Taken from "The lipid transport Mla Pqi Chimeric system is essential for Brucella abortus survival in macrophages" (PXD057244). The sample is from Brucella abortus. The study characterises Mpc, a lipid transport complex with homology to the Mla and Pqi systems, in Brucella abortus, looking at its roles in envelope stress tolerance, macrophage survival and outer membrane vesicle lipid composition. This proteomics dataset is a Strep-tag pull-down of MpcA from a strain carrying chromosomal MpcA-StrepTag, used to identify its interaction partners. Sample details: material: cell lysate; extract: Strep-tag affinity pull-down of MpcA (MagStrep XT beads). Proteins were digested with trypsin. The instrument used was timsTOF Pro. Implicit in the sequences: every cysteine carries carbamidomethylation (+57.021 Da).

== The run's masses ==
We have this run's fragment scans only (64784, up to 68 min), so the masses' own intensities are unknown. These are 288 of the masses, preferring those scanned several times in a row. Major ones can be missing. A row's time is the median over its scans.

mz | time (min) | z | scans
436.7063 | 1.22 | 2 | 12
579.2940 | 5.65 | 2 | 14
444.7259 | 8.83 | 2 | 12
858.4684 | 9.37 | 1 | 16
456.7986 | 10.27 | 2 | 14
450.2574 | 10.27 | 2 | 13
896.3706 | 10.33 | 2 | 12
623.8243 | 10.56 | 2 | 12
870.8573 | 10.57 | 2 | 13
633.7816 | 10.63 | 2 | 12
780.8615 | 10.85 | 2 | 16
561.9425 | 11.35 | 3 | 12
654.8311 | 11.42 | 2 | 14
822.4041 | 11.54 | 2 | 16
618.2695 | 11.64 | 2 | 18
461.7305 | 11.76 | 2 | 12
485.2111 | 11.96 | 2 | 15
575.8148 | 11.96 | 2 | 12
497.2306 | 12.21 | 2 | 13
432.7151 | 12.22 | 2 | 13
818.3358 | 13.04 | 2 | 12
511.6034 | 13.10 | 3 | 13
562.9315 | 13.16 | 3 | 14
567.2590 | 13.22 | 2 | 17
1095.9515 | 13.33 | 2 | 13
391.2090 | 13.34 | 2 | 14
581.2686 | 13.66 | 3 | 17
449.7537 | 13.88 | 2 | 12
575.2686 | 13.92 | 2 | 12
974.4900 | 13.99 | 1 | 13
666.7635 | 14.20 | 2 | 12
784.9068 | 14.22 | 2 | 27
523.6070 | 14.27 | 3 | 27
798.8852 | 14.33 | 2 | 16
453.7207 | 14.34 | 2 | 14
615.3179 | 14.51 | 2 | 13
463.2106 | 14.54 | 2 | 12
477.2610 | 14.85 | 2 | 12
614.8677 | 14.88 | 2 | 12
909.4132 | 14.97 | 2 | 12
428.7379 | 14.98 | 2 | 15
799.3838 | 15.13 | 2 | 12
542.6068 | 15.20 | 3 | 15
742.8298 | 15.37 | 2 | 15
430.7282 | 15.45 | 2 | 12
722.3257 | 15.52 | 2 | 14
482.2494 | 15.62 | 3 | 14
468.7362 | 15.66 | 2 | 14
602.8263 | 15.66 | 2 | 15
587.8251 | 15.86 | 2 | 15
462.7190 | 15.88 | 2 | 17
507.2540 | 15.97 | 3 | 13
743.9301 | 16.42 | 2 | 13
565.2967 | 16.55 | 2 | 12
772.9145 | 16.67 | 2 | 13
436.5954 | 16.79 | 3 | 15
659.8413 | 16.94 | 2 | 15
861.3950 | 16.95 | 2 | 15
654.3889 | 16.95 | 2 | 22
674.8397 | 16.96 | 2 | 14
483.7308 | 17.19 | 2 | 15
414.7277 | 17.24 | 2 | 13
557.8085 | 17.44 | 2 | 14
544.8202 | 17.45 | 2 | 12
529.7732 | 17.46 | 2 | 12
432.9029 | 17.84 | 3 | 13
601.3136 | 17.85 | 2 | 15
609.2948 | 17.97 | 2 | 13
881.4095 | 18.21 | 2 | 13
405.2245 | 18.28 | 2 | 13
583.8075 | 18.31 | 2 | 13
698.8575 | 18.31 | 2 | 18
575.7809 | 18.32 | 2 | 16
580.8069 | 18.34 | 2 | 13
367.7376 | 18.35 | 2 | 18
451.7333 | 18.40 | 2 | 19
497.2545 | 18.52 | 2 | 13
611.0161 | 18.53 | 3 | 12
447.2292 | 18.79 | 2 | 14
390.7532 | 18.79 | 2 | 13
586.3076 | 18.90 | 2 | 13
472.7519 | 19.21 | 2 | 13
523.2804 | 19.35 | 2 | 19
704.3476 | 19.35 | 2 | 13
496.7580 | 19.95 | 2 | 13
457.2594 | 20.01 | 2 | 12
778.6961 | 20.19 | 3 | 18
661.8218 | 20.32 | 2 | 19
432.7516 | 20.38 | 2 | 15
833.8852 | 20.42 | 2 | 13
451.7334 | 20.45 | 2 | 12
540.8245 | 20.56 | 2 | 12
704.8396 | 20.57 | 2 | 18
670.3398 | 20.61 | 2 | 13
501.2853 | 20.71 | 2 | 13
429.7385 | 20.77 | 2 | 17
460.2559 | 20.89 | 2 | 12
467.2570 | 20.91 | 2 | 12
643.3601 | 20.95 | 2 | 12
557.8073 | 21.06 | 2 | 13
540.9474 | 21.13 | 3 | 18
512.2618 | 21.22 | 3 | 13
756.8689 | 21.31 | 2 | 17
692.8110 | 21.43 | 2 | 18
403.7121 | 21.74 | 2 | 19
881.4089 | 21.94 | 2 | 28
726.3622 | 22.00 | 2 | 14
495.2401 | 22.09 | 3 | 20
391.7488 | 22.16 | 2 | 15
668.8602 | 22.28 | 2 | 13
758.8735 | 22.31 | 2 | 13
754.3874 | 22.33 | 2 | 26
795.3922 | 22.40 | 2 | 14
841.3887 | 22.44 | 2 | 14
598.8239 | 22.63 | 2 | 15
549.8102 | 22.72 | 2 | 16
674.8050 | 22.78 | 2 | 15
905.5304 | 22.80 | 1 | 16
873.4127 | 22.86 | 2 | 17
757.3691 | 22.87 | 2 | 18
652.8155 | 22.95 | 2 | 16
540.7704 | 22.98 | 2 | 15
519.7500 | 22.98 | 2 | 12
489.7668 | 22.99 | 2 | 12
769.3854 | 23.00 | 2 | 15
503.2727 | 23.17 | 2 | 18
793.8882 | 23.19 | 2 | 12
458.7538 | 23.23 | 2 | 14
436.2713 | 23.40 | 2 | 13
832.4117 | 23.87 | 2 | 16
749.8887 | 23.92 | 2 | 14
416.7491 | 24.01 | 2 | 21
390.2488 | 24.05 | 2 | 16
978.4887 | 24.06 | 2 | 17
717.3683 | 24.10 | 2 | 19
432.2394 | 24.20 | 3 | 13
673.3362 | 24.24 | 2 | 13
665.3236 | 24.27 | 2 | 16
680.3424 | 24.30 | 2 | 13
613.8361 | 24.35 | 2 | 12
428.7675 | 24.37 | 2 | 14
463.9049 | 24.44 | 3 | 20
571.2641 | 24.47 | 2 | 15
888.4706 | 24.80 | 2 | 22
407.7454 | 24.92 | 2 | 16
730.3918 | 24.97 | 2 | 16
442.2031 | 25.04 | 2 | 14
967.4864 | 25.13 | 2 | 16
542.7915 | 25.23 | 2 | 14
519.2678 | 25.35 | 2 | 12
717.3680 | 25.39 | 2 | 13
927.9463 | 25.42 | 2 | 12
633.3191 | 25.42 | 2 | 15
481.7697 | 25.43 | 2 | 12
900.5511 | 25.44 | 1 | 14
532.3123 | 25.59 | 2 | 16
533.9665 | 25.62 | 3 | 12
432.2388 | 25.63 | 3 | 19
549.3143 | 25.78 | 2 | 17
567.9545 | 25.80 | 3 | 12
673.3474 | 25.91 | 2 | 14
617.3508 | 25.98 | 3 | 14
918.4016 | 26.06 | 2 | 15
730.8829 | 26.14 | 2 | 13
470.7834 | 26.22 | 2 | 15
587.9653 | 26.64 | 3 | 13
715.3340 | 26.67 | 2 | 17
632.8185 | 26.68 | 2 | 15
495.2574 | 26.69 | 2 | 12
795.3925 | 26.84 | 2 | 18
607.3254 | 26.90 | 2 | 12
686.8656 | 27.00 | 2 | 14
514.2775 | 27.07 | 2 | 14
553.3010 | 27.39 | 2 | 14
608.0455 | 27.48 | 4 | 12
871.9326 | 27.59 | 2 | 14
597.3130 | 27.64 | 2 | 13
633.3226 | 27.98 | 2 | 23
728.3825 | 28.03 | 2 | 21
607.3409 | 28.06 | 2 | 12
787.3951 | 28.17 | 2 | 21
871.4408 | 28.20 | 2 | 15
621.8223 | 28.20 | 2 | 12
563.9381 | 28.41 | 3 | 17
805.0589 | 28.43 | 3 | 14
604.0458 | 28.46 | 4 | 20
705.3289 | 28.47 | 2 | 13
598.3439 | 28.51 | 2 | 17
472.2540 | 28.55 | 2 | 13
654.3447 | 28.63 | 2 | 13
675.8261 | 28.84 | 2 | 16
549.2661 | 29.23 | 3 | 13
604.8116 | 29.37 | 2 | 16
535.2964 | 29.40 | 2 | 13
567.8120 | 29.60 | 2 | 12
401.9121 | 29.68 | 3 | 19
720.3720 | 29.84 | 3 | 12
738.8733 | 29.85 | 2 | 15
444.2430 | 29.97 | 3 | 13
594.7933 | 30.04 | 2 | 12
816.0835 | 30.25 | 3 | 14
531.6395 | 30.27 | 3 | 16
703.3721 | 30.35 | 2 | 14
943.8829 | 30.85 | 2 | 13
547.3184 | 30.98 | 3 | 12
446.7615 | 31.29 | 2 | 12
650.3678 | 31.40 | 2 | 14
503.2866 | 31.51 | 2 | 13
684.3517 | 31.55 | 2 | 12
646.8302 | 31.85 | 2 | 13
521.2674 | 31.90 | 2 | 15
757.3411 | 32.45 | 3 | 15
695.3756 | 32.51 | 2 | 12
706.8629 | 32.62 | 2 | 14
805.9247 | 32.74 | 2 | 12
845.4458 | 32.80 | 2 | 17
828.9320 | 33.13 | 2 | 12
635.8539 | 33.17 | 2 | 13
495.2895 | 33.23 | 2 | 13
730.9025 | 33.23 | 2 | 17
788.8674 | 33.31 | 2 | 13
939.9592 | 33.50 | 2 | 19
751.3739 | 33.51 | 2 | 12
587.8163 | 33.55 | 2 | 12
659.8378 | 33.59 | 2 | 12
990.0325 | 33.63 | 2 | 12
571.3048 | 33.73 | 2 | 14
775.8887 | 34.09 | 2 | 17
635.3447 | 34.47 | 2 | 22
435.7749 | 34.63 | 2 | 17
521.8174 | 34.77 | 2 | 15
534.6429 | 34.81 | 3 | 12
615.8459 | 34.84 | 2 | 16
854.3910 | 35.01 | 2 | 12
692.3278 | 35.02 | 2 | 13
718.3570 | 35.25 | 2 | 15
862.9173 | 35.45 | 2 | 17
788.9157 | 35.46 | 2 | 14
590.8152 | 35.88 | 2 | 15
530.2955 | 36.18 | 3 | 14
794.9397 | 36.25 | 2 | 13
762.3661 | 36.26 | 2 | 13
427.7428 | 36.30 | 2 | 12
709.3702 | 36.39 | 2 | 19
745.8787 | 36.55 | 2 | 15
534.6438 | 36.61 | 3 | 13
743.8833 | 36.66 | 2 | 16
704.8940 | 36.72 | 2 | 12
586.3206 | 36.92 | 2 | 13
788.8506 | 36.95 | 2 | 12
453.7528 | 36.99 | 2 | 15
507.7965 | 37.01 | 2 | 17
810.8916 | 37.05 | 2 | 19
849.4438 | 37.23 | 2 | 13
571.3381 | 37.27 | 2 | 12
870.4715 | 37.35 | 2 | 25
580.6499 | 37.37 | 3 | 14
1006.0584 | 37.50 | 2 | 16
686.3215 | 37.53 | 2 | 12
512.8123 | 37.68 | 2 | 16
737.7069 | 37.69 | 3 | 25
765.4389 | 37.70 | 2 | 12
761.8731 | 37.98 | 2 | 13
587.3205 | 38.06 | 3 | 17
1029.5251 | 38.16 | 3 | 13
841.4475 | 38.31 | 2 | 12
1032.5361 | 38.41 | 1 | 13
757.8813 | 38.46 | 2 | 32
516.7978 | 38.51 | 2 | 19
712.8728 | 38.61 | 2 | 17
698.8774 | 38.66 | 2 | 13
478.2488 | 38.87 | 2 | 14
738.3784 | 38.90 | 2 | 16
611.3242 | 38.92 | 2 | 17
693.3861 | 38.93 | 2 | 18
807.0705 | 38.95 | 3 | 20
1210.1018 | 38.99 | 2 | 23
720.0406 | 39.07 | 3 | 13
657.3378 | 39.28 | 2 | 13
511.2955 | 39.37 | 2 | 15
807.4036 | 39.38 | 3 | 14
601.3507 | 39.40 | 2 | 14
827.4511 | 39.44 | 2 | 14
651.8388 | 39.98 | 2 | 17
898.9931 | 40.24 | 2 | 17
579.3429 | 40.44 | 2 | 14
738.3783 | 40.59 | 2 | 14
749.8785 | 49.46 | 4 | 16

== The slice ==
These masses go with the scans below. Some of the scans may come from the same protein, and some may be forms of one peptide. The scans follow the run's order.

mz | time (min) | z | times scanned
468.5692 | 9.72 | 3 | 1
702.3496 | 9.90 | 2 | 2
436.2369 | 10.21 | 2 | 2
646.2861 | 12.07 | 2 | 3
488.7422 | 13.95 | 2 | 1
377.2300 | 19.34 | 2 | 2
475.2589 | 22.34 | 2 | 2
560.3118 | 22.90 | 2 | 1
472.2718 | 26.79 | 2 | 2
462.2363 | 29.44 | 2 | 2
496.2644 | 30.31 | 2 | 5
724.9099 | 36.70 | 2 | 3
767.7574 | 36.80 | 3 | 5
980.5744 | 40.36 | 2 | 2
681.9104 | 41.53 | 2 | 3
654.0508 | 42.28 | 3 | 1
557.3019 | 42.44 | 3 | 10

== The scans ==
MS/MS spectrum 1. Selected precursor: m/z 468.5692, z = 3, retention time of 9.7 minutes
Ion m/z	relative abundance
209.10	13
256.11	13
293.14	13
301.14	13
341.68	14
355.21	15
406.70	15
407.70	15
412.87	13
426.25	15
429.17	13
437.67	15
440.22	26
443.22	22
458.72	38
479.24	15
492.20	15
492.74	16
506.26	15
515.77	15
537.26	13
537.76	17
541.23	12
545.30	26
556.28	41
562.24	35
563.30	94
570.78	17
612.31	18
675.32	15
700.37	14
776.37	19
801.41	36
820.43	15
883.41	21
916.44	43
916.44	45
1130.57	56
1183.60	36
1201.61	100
Peak labels: 355.21 -> y_3 | 426.25 -> y_4 | 563.30 -> y_5 | 700.37 -> y_6 | 801.41 -> y_7 | 916.44 -> y_8 | 458.72 -> y_8(2+) | 1130.57 -> y_10 | 1201.61 -> y_11 | 506.26 -> y_9-H2O(2+) | 1183.60 -> y_11-H2O | 256.11 -> b_3-H2O | 209.10 -> internal-HA
Assignment: AMATLDTHHAHAK
Confidence: 0.99
Lower-ranked matches: none found

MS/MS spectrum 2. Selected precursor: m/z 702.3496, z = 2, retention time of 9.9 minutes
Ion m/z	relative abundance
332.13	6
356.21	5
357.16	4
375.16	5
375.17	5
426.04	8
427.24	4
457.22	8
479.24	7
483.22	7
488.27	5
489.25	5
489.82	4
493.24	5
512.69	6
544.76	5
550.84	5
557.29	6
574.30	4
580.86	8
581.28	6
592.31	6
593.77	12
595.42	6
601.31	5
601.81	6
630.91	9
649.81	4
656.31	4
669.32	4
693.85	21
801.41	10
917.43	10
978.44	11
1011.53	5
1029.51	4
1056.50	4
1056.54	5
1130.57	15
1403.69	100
Peak labels: 801.41 -> y_7 | 1029.51 -> y_9 | 1130.57 -> y_10 | 601.31 -> y_11(2+) | 375.17 -> b_4 | 978.44 -> b_9 | 593.77 -> b_11(2+) | 1011.53 -> y_9-H2O | 557.29 -> y_10-NH3(2+) | 592.31 -> y_11-H2O(2+) | 357.16 -> b_4-H2O | 693.85 -> prec-NH3(2+) | 483.22 -> internal-HHAH | 601.81 -> y_11(2+) 13C
Assignment: AMATLDTHHAHAK
Confidence: 0.99
Lower-ranked matches: none found

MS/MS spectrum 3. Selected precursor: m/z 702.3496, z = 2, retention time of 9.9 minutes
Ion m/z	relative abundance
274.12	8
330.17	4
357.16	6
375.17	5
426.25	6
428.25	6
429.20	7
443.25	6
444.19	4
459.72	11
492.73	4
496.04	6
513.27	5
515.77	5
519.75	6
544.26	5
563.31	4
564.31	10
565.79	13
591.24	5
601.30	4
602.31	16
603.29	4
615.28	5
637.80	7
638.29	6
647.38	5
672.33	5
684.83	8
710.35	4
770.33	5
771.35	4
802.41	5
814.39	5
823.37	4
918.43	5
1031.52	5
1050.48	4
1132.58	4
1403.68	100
Peak labels: 426.25 -> y_4 | 563.31 -> y_5 | 565.79 -> y_10(2+) | 601.30 -> y_11(2+) | 274.12 -> b_3 | 375.17 -> b_4 | 603.29 -> b_6 | 357.16 -> b_4-H2O | 823.37 -> b_8-H2O | 1403.68 -> prec
Assignment: AMATLDTHHAHAK
Confidence: 0.99
Lower-ranked matches: none found

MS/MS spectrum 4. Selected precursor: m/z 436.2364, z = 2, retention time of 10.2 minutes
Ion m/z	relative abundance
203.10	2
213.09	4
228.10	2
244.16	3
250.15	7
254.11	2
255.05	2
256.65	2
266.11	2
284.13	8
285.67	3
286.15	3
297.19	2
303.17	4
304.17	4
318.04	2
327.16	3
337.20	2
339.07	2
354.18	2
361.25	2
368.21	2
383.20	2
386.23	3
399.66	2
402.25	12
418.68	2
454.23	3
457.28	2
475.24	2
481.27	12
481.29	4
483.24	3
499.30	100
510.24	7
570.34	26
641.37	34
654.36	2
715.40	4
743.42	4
Peak labels: 303.17 -> y_3 | 402.25 -> y_4 | 499.30 -> y_5 | 250.15 -> y_5(2+) | 570.34 -> y_6 | 285.67 -> y_6(2+) | 641.37 -> y_7 | 286.15 -> y_3-NH3 | 213.09 -> b_2-H2O | 284.13 -> b_3-H2O | 203.10 -> a_2
Assignment: ETAAPVGAR
Confidence: 0.99
Lower-ranked matches: none found

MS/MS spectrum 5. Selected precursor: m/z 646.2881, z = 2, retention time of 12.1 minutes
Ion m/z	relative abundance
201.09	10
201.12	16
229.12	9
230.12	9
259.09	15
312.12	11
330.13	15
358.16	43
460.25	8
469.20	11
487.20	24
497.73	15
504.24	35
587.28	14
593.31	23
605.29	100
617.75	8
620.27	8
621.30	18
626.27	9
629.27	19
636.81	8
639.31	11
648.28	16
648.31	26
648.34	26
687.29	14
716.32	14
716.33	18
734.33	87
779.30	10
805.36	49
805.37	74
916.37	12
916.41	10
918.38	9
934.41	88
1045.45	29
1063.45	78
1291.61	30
Peak labels: 504.24 -> y_5 | 605.29 -> y_6 | 734.33 -> y_7 | 805.37 -> y_8 | 934.41 -> y_9 | 1063.45 -> y_10 | 229.12 -> b_2 | 358.16 -> b_3 | 487.20 -> b_4 | 687.29 -> b_6 | 587.28 -> y_6-H2O | 716.32 -> y_7-H2O | 1045.45 -> y_10-H2O | 469.20 -> b_4-H2O | 201.12 -> a_2 | 201.09 -> internal-EA | 259.09 -> internal-EE | 312.12 -> internal-EEA-H2O | 330.13 -> internal-EEA
Assignment: DIEEAETGDQGK
Confidence: 0.99
Lower-ranked matches: none found

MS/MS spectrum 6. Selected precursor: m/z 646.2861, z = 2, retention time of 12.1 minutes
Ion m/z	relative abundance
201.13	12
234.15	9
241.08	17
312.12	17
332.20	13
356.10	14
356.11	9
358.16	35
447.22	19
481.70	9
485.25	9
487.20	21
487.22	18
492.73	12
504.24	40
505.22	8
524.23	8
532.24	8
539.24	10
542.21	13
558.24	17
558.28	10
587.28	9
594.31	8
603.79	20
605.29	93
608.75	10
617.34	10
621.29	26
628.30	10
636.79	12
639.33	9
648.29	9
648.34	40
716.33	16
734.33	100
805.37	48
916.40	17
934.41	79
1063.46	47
The same precursor as scan 5 and at about the same time. Recurring here: scan 5's b_3, b_4, y_5, y_6, y_7, y_8, y_9 and y_10.
Peak labels: 332.20 -> y_3 | 447.22 -> y_4 | 504.24 -> y_5 | 605.29 -> y_6 | 734.33 -> y_7 | 805.37 -> y_8 | 934.41 -> y_9 | 1063.46 -> y_10 | 532.24 -> y_10(2+) | 358.16 -> b_3 | 487.20 -> b_4 | 558.24 -> b_5 | 487.22 -> y_5-NH3 | 587.28 -> y_6-H2O | 716.33 -> y_7-H2O | 916.40 -> y_9-H2O
Assignment: DIEEAETGDQGK
Confidence: 0.99
Lower-ranked matches: none found

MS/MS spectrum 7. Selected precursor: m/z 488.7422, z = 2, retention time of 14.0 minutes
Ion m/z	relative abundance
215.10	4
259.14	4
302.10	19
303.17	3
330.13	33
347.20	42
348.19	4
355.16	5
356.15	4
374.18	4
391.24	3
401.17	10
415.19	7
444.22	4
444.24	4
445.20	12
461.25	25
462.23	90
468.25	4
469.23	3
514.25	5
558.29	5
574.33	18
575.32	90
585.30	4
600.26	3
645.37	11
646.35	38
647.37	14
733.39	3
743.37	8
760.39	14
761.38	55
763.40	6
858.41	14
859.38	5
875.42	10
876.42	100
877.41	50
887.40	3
Peak labels: no assignments
Assignment: unidentified
Some peaks fit a peptide that may have been co-isolated: VDDALNATR/2 at m/z 487.75, with 215.10 -> b_2 | 330.13 -> b_3 | 347.20 -> y_3 | 401.17 -> b_4 | 461.25 -> y_4 | 514.25 -> b_5 | 574.33 -> y_5 | 645.37 -> y_6 | 760.39 -> y_7 | 875.42 -> y_8

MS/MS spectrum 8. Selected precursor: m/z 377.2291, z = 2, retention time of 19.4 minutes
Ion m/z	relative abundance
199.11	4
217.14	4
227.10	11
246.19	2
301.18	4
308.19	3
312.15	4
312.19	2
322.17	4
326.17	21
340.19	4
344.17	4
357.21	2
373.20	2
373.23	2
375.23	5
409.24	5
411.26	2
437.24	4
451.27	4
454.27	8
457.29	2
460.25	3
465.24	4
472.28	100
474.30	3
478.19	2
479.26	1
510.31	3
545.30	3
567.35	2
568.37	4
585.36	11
Peak labels: 246.19 -> y_2 | 375.23 -> y_3 | 472.28 -> y_4 | 585.36 -> y_5 | 357.21 -> y_3-H2O | 454.27 -> y_4-H2O | 567.35 -> y_5-H2O | 227.10 -> internal-PE | 326.17 -> internal-PEV | 437.24 -> internal-PLPE
Assignment: APLPEVK
Confidence: 0.98
Lower-ranked matches: none found

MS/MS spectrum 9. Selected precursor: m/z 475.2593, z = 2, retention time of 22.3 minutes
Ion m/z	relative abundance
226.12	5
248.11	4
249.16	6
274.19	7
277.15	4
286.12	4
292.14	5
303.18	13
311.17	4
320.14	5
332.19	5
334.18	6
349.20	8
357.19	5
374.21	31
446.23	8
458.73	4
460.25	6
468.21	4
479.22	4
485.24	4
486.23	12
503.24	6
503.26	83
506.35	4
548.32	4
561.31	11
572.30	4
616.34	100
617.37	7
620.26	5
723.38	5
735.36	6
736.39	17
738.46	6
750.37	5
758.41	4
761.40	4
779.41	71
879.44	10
Peak labels: 303.18 -> y_2 | 374.21 -> y_3 | 503.26 -> y_4 | 616.34 -> y_5 | 779.41 -> y_6 | 334.18 -> b_3 | 357.19 -> y_3-NH3 | 486.23 -> y_4-NH3 | 761.40 -> y_6-H2O
Assignment: GLYIEAQR
Confidence: 0.99
Lower-ranked matches: none found

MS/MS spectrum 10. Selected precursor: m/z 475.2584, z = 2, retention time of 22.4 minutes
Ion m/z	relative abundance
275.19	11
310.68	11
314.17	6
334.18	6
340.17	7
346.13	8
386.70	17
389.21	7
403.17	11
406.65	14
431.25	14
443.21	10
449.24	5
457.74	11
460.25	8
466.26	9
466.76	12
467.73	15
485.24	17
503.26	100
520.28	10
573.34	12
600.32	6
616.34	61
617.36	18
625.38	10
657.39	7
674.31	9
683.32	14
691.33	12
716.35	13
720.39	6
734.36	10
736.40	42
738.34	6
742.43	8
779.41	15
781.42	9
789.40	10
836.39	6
Same precursor as scan 9 and at about the same time. Shared peaks include scan 9's b_3, y_4, y_5 and y_6.
Peak labels: 503.26 -> y_4 | 616.34 -> y_5 | 779.41 -> y_6 | 334.18 -> b_3 | 485.24 -> y_4-H2O | 466.26 -> prec-H2O(2+)
Assignment: GLYIEAQR
Confidence: 0.90
Lower-ranked matches: none found

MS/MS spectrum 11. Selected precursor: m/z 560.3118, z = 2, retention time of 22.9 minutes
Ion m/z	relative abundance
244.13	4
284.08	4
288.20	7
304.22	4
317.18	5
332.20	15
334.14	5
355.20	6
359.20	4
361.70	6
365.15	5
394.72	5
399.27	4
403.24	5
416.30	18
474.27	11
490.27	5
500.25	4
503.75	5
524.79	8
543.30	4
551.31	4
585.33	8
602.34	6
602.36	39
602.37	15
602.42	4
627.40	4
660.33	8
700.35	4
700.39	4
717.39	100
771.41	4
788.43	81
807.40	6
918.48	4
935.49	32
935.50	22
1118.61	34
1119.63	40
Peak labels: 416.30 -> y_3 | 602.36 -> y_5 | 717.39 -> y_6 | 359.20 -> y_6(2+) | 788.43 -> y_7 | 394.72 -> y_7(2+) | 935.49 -> y_8 | 524.79 -> y_9(2+) | 332.20 -> b_3 | 403.24 -> b_4 | 399.27 -> y_3-NH3 | 585.33 -> y_5-NH3 | 700.35 -> y_6-NH3 | 771.41 -> y_7-NH3 | 918.48 -> y_8-NH3 | 500.25 -> b_5-H2O | 551.31 -> prec-H2O(2+) | 334.14 -> internal-FAD
Assignment: ALFADGEIRK
Confidence: 0.99
Lower-ranked matches: none found

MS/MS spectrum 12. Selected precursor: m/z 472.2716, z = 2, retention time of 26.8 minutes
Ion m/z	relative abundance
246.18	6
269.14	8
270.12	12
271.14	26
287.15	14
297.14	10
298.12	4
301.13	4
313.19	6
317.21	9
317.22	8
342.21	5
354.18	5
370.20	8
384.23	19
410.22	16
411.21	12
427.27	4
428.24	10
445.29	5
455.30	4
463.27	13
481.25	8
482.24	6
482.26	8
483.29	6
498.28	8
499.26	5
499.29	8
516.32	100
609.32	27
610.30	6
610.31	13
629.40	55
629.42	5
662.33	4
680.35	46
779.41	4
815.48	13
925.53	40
Peak labels: 246.18 -> y_2 | 317.22 -> y_3 | 445.29 -> y_4 | 516.32 -> y_5 | 629.40 -> y_6 | 815.48 -> y_7 | 499.26 -> b_4 | 427.27 -> y_4-H2O | 428.24 -> y_4-NH3 | 499.29 -> y_5-NH3 | 297.14 -> b_2-H2O | 298.12 -> b_2-NH3 | 410.22 -> b_3-H2O | 411.21 -> b_3-NH3 | 481.25 -> b_4-H2O | 482.24 -> b_4-NH3 | 609.32 -> b_5-H2O | 610.30 -> b_5-NH3 | 680.35 -> b_6-H2O | 779.41 -> b_7-H2O | 287.15 -> a_2 | 463.27 -> prec-H2O(2+) | 271.14 -> internal-AQA | 313.19 -> internal-LAQ | 384.23 -> internal-LAQA
Assignment: QWLAQAVK
Confidence: 0.99
Lower-ranked matches: none found

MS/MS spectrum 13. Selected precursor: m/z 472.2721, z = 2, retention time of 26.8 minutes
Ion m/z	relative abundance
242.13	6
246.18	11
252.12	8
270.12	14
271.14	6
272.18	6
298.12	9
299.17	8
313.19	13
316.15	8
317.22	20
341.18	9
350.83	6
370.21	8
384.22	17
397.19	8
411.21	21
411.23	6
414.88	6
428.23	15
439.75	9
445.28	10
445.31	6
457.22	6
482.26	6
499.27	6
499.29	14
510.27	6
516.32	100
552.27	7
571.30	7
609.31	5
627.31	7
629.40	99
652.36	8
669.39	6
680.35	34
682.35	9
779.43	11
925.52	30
The same precursor as scan 12 and at about the same time. Recurring here: that scan's b_4, y_2, y_3, y_4, y_5 and y_6.
Peak labels: 246.18 -> y_2 | 317.22 -> y_3 | 445.28 -> y_4 | 516.32 -> y_5 | 629.40 -> y_6 | 428.23 -> b_3 | 499.27 -> b_4 | 499.29 -> y_5-NH3 | 298.12 -> b_2-NH3 | 411.21 -> b_3-NH3 | 609.31 -> b_5-H2O | 680.35 -> b_6-H2O | 779.43 -> b_7-H2O | 271.14 -> internal-AQA | 313.19 -> internal-LAQ | 370.21 -> internal-AQAV | 384.22 -> internal-LAQA
Assignment: QWLAQAVK
Confidence: 0.99
Lower-ranked matches: none found

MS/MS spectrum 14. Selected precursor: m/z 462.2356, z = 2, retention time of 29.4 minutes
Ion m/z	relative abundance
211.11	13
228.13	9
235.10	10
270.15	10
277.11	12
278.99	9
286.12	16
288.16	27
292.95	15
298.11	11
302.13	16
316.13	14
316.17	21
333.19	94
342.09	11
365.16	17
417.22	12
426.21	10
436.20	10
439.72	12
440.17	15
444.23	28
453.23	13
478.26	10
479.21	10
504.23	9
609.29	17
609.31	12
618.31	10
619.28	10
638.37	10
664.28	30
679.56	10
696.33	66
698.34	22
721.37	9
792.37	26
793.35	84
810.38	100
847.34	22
Peak labels: 333.19 -> y_2 | 609.31 -> y_4 | 696.33 -> y_5 | 810.38 -> y_6 | 228.13 -> b_2 | 316.17 -> y_2-NH3 | 792.37 -> y_6-H2O | 793.35 -> y_6-NH3 | 211.11 -> b_2-NH3 | 444.23 -> b_4-H2O | 453.23 -> prec-H2O(2+) | 235.10 -> internal-SF | 316.13 -> internal-EW
Assignment: LNSFEWK
Confidence: 0.95
Lower-ranked matches: none found

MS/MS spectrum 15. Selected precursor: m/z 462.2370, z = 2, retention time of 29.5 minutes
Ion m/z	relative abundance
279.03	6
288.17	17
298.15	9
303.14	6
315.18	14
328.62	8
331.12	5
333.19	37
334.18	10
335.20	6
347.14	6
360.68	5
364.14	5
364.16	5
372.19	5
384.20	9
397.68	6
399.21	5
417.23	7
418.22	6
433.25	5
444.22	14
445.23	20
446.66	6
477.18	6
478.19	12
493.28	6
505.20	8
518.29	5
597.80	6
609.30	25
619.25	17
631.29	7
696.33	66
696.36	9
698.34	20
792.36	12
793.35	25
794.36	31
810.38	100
The same precursor as scan 14 and at about the same time. Shared peaks include scan 14's y_2, y_4, y_5 and y_6.
Peak labels: 333.19 -> y_2 | 609.30 -> y_4 | 696.33 -> y_5 | 810.38 -> y_6 | 792.36 -> y_6-H2O | 793.35 -> y_6-NH3 | 444.22 -> b_4-H2O | 478.19 -> internal-NSFE
Assignment: LNSFEWK
Confidence: 0.99
Lower-ranked matches: none found

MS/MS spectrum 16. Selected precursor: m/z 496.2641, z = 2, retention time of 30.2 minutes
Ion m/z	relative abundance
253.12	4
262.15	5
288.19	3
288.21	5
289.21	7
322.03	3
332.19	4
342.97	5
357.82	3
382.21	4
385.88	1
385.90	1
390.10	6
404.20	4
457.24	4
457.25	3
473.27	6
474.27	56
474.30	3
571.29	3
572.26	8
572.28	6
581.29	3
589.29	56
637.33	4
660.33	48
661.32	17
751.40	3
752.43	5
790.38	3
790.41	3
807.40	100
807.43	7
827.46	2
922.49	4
Relative to scan 11, the neutral mass is about 128.10 Da lighter. Shared peaks include scan 11's b_3. Shifted by that mass: scan 11's y_3 to 288.21 (y_2 here), y_5 to 474.27 (y_4 here), y_6 to 589.29 (y_5 here), y_7 to 660.33 (y_6 here), y_8 to 807.40 (y_7 here).
Peak labels: 288.21 -> y_2 | 474.27 -> y_4 | 589.29 -> y_5 | 660.33 -> y_6 | 807.40 -> y_7 | 404.20 -> y_7(2+) | 332.19 -> b_3 | 457.24 -> y_4-NH3 | 571.29 -> y_5-H2O | 572.26 -> y_5-NH3 | 790.38 -> y_7-NH3
Assignment: ALFADGEIR
Confidence: 0.99
Lower-ranked matches: none found

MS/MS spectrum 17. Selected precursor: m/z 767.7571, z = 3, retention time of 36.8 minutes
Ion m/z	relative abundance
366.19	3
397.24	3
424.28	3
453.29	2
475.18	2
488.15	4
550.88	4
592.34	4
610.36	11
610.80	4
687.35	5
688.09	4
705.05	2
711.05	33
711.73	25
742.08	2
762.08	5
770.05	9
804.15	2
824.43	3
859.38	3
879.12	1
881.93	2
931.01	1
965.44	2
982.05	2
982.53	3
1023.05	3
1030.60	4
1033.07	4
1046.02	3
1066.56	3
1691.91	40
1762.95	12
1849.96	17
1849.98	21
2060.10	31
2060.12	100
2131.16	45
Peak labels: 1691.91 -> y_16 | 1762.95 -> y_17 | 1849.98 -> y_18 | 982.05 -> y_19(2+) | 2060.12 -> y_20 | 2131.16 -> y_21 | 711.05 -> y_21(3+) | 610.36 -> b_7 | 592.34 -> b_7-H2O | 762.08 -> prec-NH3(3+)
Assignment: AVAPISAPELEPVRETAAPVGAR
Confidence: 0.90
Lower-ranked matches: none found

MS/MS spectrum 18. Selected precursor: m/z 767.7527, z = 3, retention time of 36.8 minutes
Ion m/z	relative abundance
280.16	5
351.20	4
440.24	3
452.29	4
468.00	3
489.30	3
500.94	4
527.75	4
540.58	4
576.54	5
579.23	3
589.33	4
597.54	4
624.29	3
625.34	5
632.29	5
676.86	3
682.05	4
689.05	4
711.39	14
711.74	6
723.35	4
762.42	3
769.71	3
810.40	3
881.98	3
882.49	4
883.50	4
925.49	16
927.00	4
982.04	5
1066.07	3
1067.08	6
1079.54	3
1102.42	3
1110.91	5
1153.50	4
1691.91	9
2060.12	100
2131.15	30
The same precursor as scan 17 and at about the same time. The peaks in common include that scan's y_16, y_19(2+), y_20 and y_21.
Peak labels: 676.86 -> y_13(2+) | 1691.91 -> y_16 | 881.98 -> y_17(2+) | 925.49 -> y_18(2+) | 982.04 -> y_19(2+) | 2060.12 -> y_20 | 2131.15 -> y_21 | 1066.07 -> y_21(2+) | 452.29 -> b_5
Assignment: AVAPISAPELEPVRETAAPVGAR
Confidence: 0.90
Lower-ranked matches: none found

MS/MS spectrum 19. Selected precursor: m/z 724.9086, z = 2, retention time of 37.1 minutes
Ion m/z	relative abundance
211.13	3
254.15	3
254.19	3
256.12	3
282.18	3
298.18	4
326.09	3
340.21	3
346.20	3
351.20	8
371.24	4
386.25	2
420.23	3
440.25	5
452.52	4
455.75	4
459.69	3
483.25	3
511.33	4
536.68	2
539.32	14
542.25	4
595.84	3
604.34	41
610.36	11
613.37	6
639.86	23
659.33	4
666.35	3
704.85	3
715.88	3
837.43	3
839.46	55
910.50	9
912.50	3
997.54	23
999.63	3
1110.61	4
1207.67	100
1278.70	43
Against scan 18, the neutral mass is about 852.43 Da lighter. Shifted by that mass, divided by the ion's charge: that scan's y_16 to 839.46 (y_7 here), y_20 to 1207.67 (y_11 here), y_21 to 1278.70 (y_12 here), y_21(2+) to 639.86 (y_12(2+) here).
Peak labels: 371.24 -> y_3 | 613.37 -> y_5 | 839.46 -> y_7 | 420.23 -> y_7(2+) | 910.50 -> y_8 | 455.75 -> y_8(2+) | 997.54 -> y_9 | 1110.61 -> y_10 | 1207.67 -> y_11 | 604.34 -> y_11(2+) | 1278.70 -> y_12 | 639.86 -> y_12(2+) | 539.32 -> b_6 | 610.36 -> b_7 | 483.25 -> y_4-NH3 | 298.18 -> internal-PIS
Assignment: AVAPISAPELEPVR
Confidence: 0.99
Lower-ranked matches: none found

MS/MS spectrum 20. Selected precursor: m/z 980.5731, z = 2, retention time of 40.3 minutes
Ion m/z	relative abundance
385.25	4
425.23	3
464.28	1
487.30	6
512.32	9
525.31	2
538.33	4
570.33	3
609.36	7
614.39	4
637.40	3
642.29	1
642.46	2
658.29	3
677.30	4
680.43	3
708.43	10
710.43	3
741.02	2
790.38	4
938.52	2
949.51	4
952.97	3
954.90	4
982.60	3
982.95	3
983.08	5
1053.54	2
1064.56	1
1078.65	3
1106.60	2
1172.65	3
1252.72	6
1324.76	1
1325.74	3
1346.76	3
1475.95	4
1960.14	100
Peak labels: 614.39 -> y_5 | 1252.72 -> y_11 | 637.40 -> b_6 | 708.43 -> b_7 | 1346.76 -> b_13 | 1960.14 -> prec
Assignment: VPVVELAPAIEVEKPEIK
Confidence: 0.60
Lower-ranked matches: none found

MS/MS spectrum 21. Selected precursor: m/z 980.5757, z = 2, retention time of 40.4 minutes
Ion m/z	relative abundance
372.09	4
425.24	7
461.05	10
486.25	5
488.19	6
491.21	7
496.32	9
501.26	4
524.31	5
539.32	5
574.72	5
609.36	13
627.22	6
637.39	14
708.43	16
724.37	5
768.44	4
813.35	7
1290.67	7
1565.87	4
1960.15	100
Peak labels: 1565.87 -> y_14 | 524.31 -> b_5 | 637.39 -> b_6 | 708.43 -> b_7 | 1960.15 -> prec
Assignment: VPVVELAPAIEVEKPEIK
Confidence: 0.60
Lower-ranked matches: none found

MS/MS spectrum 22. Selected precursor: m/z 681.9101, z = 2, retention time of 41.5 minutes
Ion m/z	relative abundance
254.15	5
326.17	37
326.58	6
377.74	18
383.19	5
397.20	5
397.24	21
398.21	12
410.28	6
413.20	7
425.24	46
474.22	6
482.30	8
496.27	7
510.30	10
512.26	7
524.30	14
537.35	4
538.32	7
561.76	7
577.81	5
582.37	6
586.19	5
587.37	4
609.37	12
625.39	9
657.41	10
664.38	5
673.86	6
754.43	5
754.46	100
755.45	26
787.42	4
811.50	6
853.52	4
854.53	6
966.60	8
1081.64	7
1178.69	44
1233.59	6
Peak labels: 657.41 -> y_7 | 754.46 -> y_8 | 377.74 -> y_8(2+) | 853.52 -> y_9 | 966.60 -> y_10 | 1081.64 -> y_11 | 1178.69 -> y_12 | 397.20 -> b_4 | 510.30 -> b_5 | 609.37 -> b_6 | 482.30 -> a_5 | 425.24 -> internal-PDLV
Assignment: LAPDLVPAAVVAAR
Confidence: 0.90
Lower-ranked matches: none found

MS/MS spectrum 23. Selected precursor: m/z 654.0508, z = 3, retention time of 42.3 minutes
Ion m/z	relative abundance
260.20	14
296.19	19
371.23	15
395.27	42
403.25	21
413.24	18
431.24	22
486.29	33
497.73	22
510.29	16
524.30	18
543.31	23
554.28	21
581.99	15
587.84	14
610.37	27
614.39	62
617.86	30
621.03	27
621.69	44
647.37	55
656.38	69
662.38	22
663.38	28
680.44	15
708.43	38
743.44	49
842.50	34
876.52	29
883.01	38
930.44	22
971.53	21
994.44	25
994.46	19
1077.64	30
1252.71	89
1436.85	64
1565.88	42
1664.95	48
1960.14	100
Peak labels: 260.20 -> y_2 | 486.29 -> y_4 | 614.39 -> y_5 | 743.44 -> y_6 | 842.50 -> y_7 | 971.53 -> y_8 | 1252.71 -> y_11 | 662.38 -> y_12(2+) | 1436.85 -> y_13 | 1565.88 -> y_14 | 1664.95 -> y_15 | 621.03 -> y_17(3+) | 296.19 -> b_3 | 395.27 -> b_4 | 524.30 -> b_5 | 708.43 -> b_7 | 876.52 -> b_9 | 371.23 -> y_3-H2O | 413.24 -> y_7-NH3(2+) | 617.86 -> y_11-H2O(2+) | 680.44 -> a_7 | 1960.14 -> prec | 510.29 -> internal-PAIEV
Assignment: VPVVELAPAIEVEKPEIK
Confidence: 0.99
Lower-ranked matches: none found

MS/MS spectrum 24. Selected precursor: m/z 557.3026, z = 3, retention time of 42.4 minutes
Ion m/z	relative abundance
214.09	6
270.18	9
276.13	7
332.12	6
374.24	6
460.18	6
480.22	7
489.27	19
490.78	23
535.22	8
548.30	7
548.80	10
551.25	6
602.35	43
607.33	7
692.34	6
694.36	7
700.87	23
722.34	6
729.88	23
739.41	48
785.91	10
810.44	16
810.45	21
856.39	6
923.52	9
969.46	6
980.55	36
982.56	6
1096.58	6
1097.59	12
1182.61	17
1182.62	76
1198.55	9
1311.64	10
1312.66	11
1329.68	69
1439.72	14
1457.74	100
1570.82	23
Peak labels: no assignments
Assignment: unknown

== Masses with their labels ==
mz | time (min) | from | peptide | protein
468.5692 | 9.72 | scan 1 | AMATLDTHHAHAK | HemY N-terminal domain-containing protein (Q57B11)
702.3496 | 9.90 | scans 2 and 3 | AMATLDTHHAHAK | HemY N-terminal domain-containing protein (Q57B11)
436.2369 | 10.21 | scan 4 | ETAAPVGAR | HemY N-terminal domain-containing protein (Q57B11)
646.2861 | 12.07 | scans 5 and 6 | DIEEAETGDQGK | HemY N-terminal domain-containing protein (Q57B11)
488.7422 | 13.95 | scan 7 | no label | -
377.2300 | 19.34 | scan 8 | APLPEVK | HemY N-terminal domain-containing protein (Q57B11)
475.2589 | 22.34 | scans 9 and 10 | GLYIEAQR | HemY N-terminal domain-containing protein (Q57B11)
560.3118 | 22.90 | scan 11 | ALFADGEIRK | HemY N-terminal domain-containing protein (Q57B11)
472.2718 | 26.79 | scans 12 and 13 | QWLAQAVK | HemY N-terminal domain-containing protein (Q57B11)
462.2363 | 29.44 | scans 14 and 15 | LNSFEWK | HemY N-terminal domain-containing protein (Q57B11)
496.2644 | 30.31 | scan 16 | ALFADGEIR | HemY N-terminal domain-containing protein (Q57B11)
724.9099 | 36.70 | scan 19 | AVAPISAPELEPVR | HemY N-terminal domain-containing protein (Q57B11)
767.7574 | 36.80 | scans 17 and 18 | AVAPISAPELEPVRETAAPVGAR | HemY N-terminal domain-containing protein (Q57B11)
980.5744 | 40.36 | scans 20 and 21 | VPVVELAPAIEVEKPEIK (uncertain) | HemY N-terminal domain-containing protein (Q57B11), if the peptide is right
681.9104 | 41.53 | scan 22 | LAPDLVPAAVVAAR | HemY N-terminal domain-containing protein (Q57B11)
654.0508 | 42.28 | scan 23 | VPVVELAPAIEVEKPEIK | HemY N-terminal domain-containing protein (Q57B11)
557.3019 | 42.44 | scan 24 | no label | -

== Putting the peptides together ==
- Scans 1, 2, 3, 4, 5, 6, 8, 9, 10, 11, 12, 13, 14, 15, 16, 17, 18, 19, 22 and 23: 13 peptides of HemY N-terminal domain-containing protein (BruAb1_1861, Q57B11). These scans cover residues 159-166, 237-249, 258-281, 370-381, 384-391 and 418-472 of its 523 residues. Scans 20 and 21 may belong here too.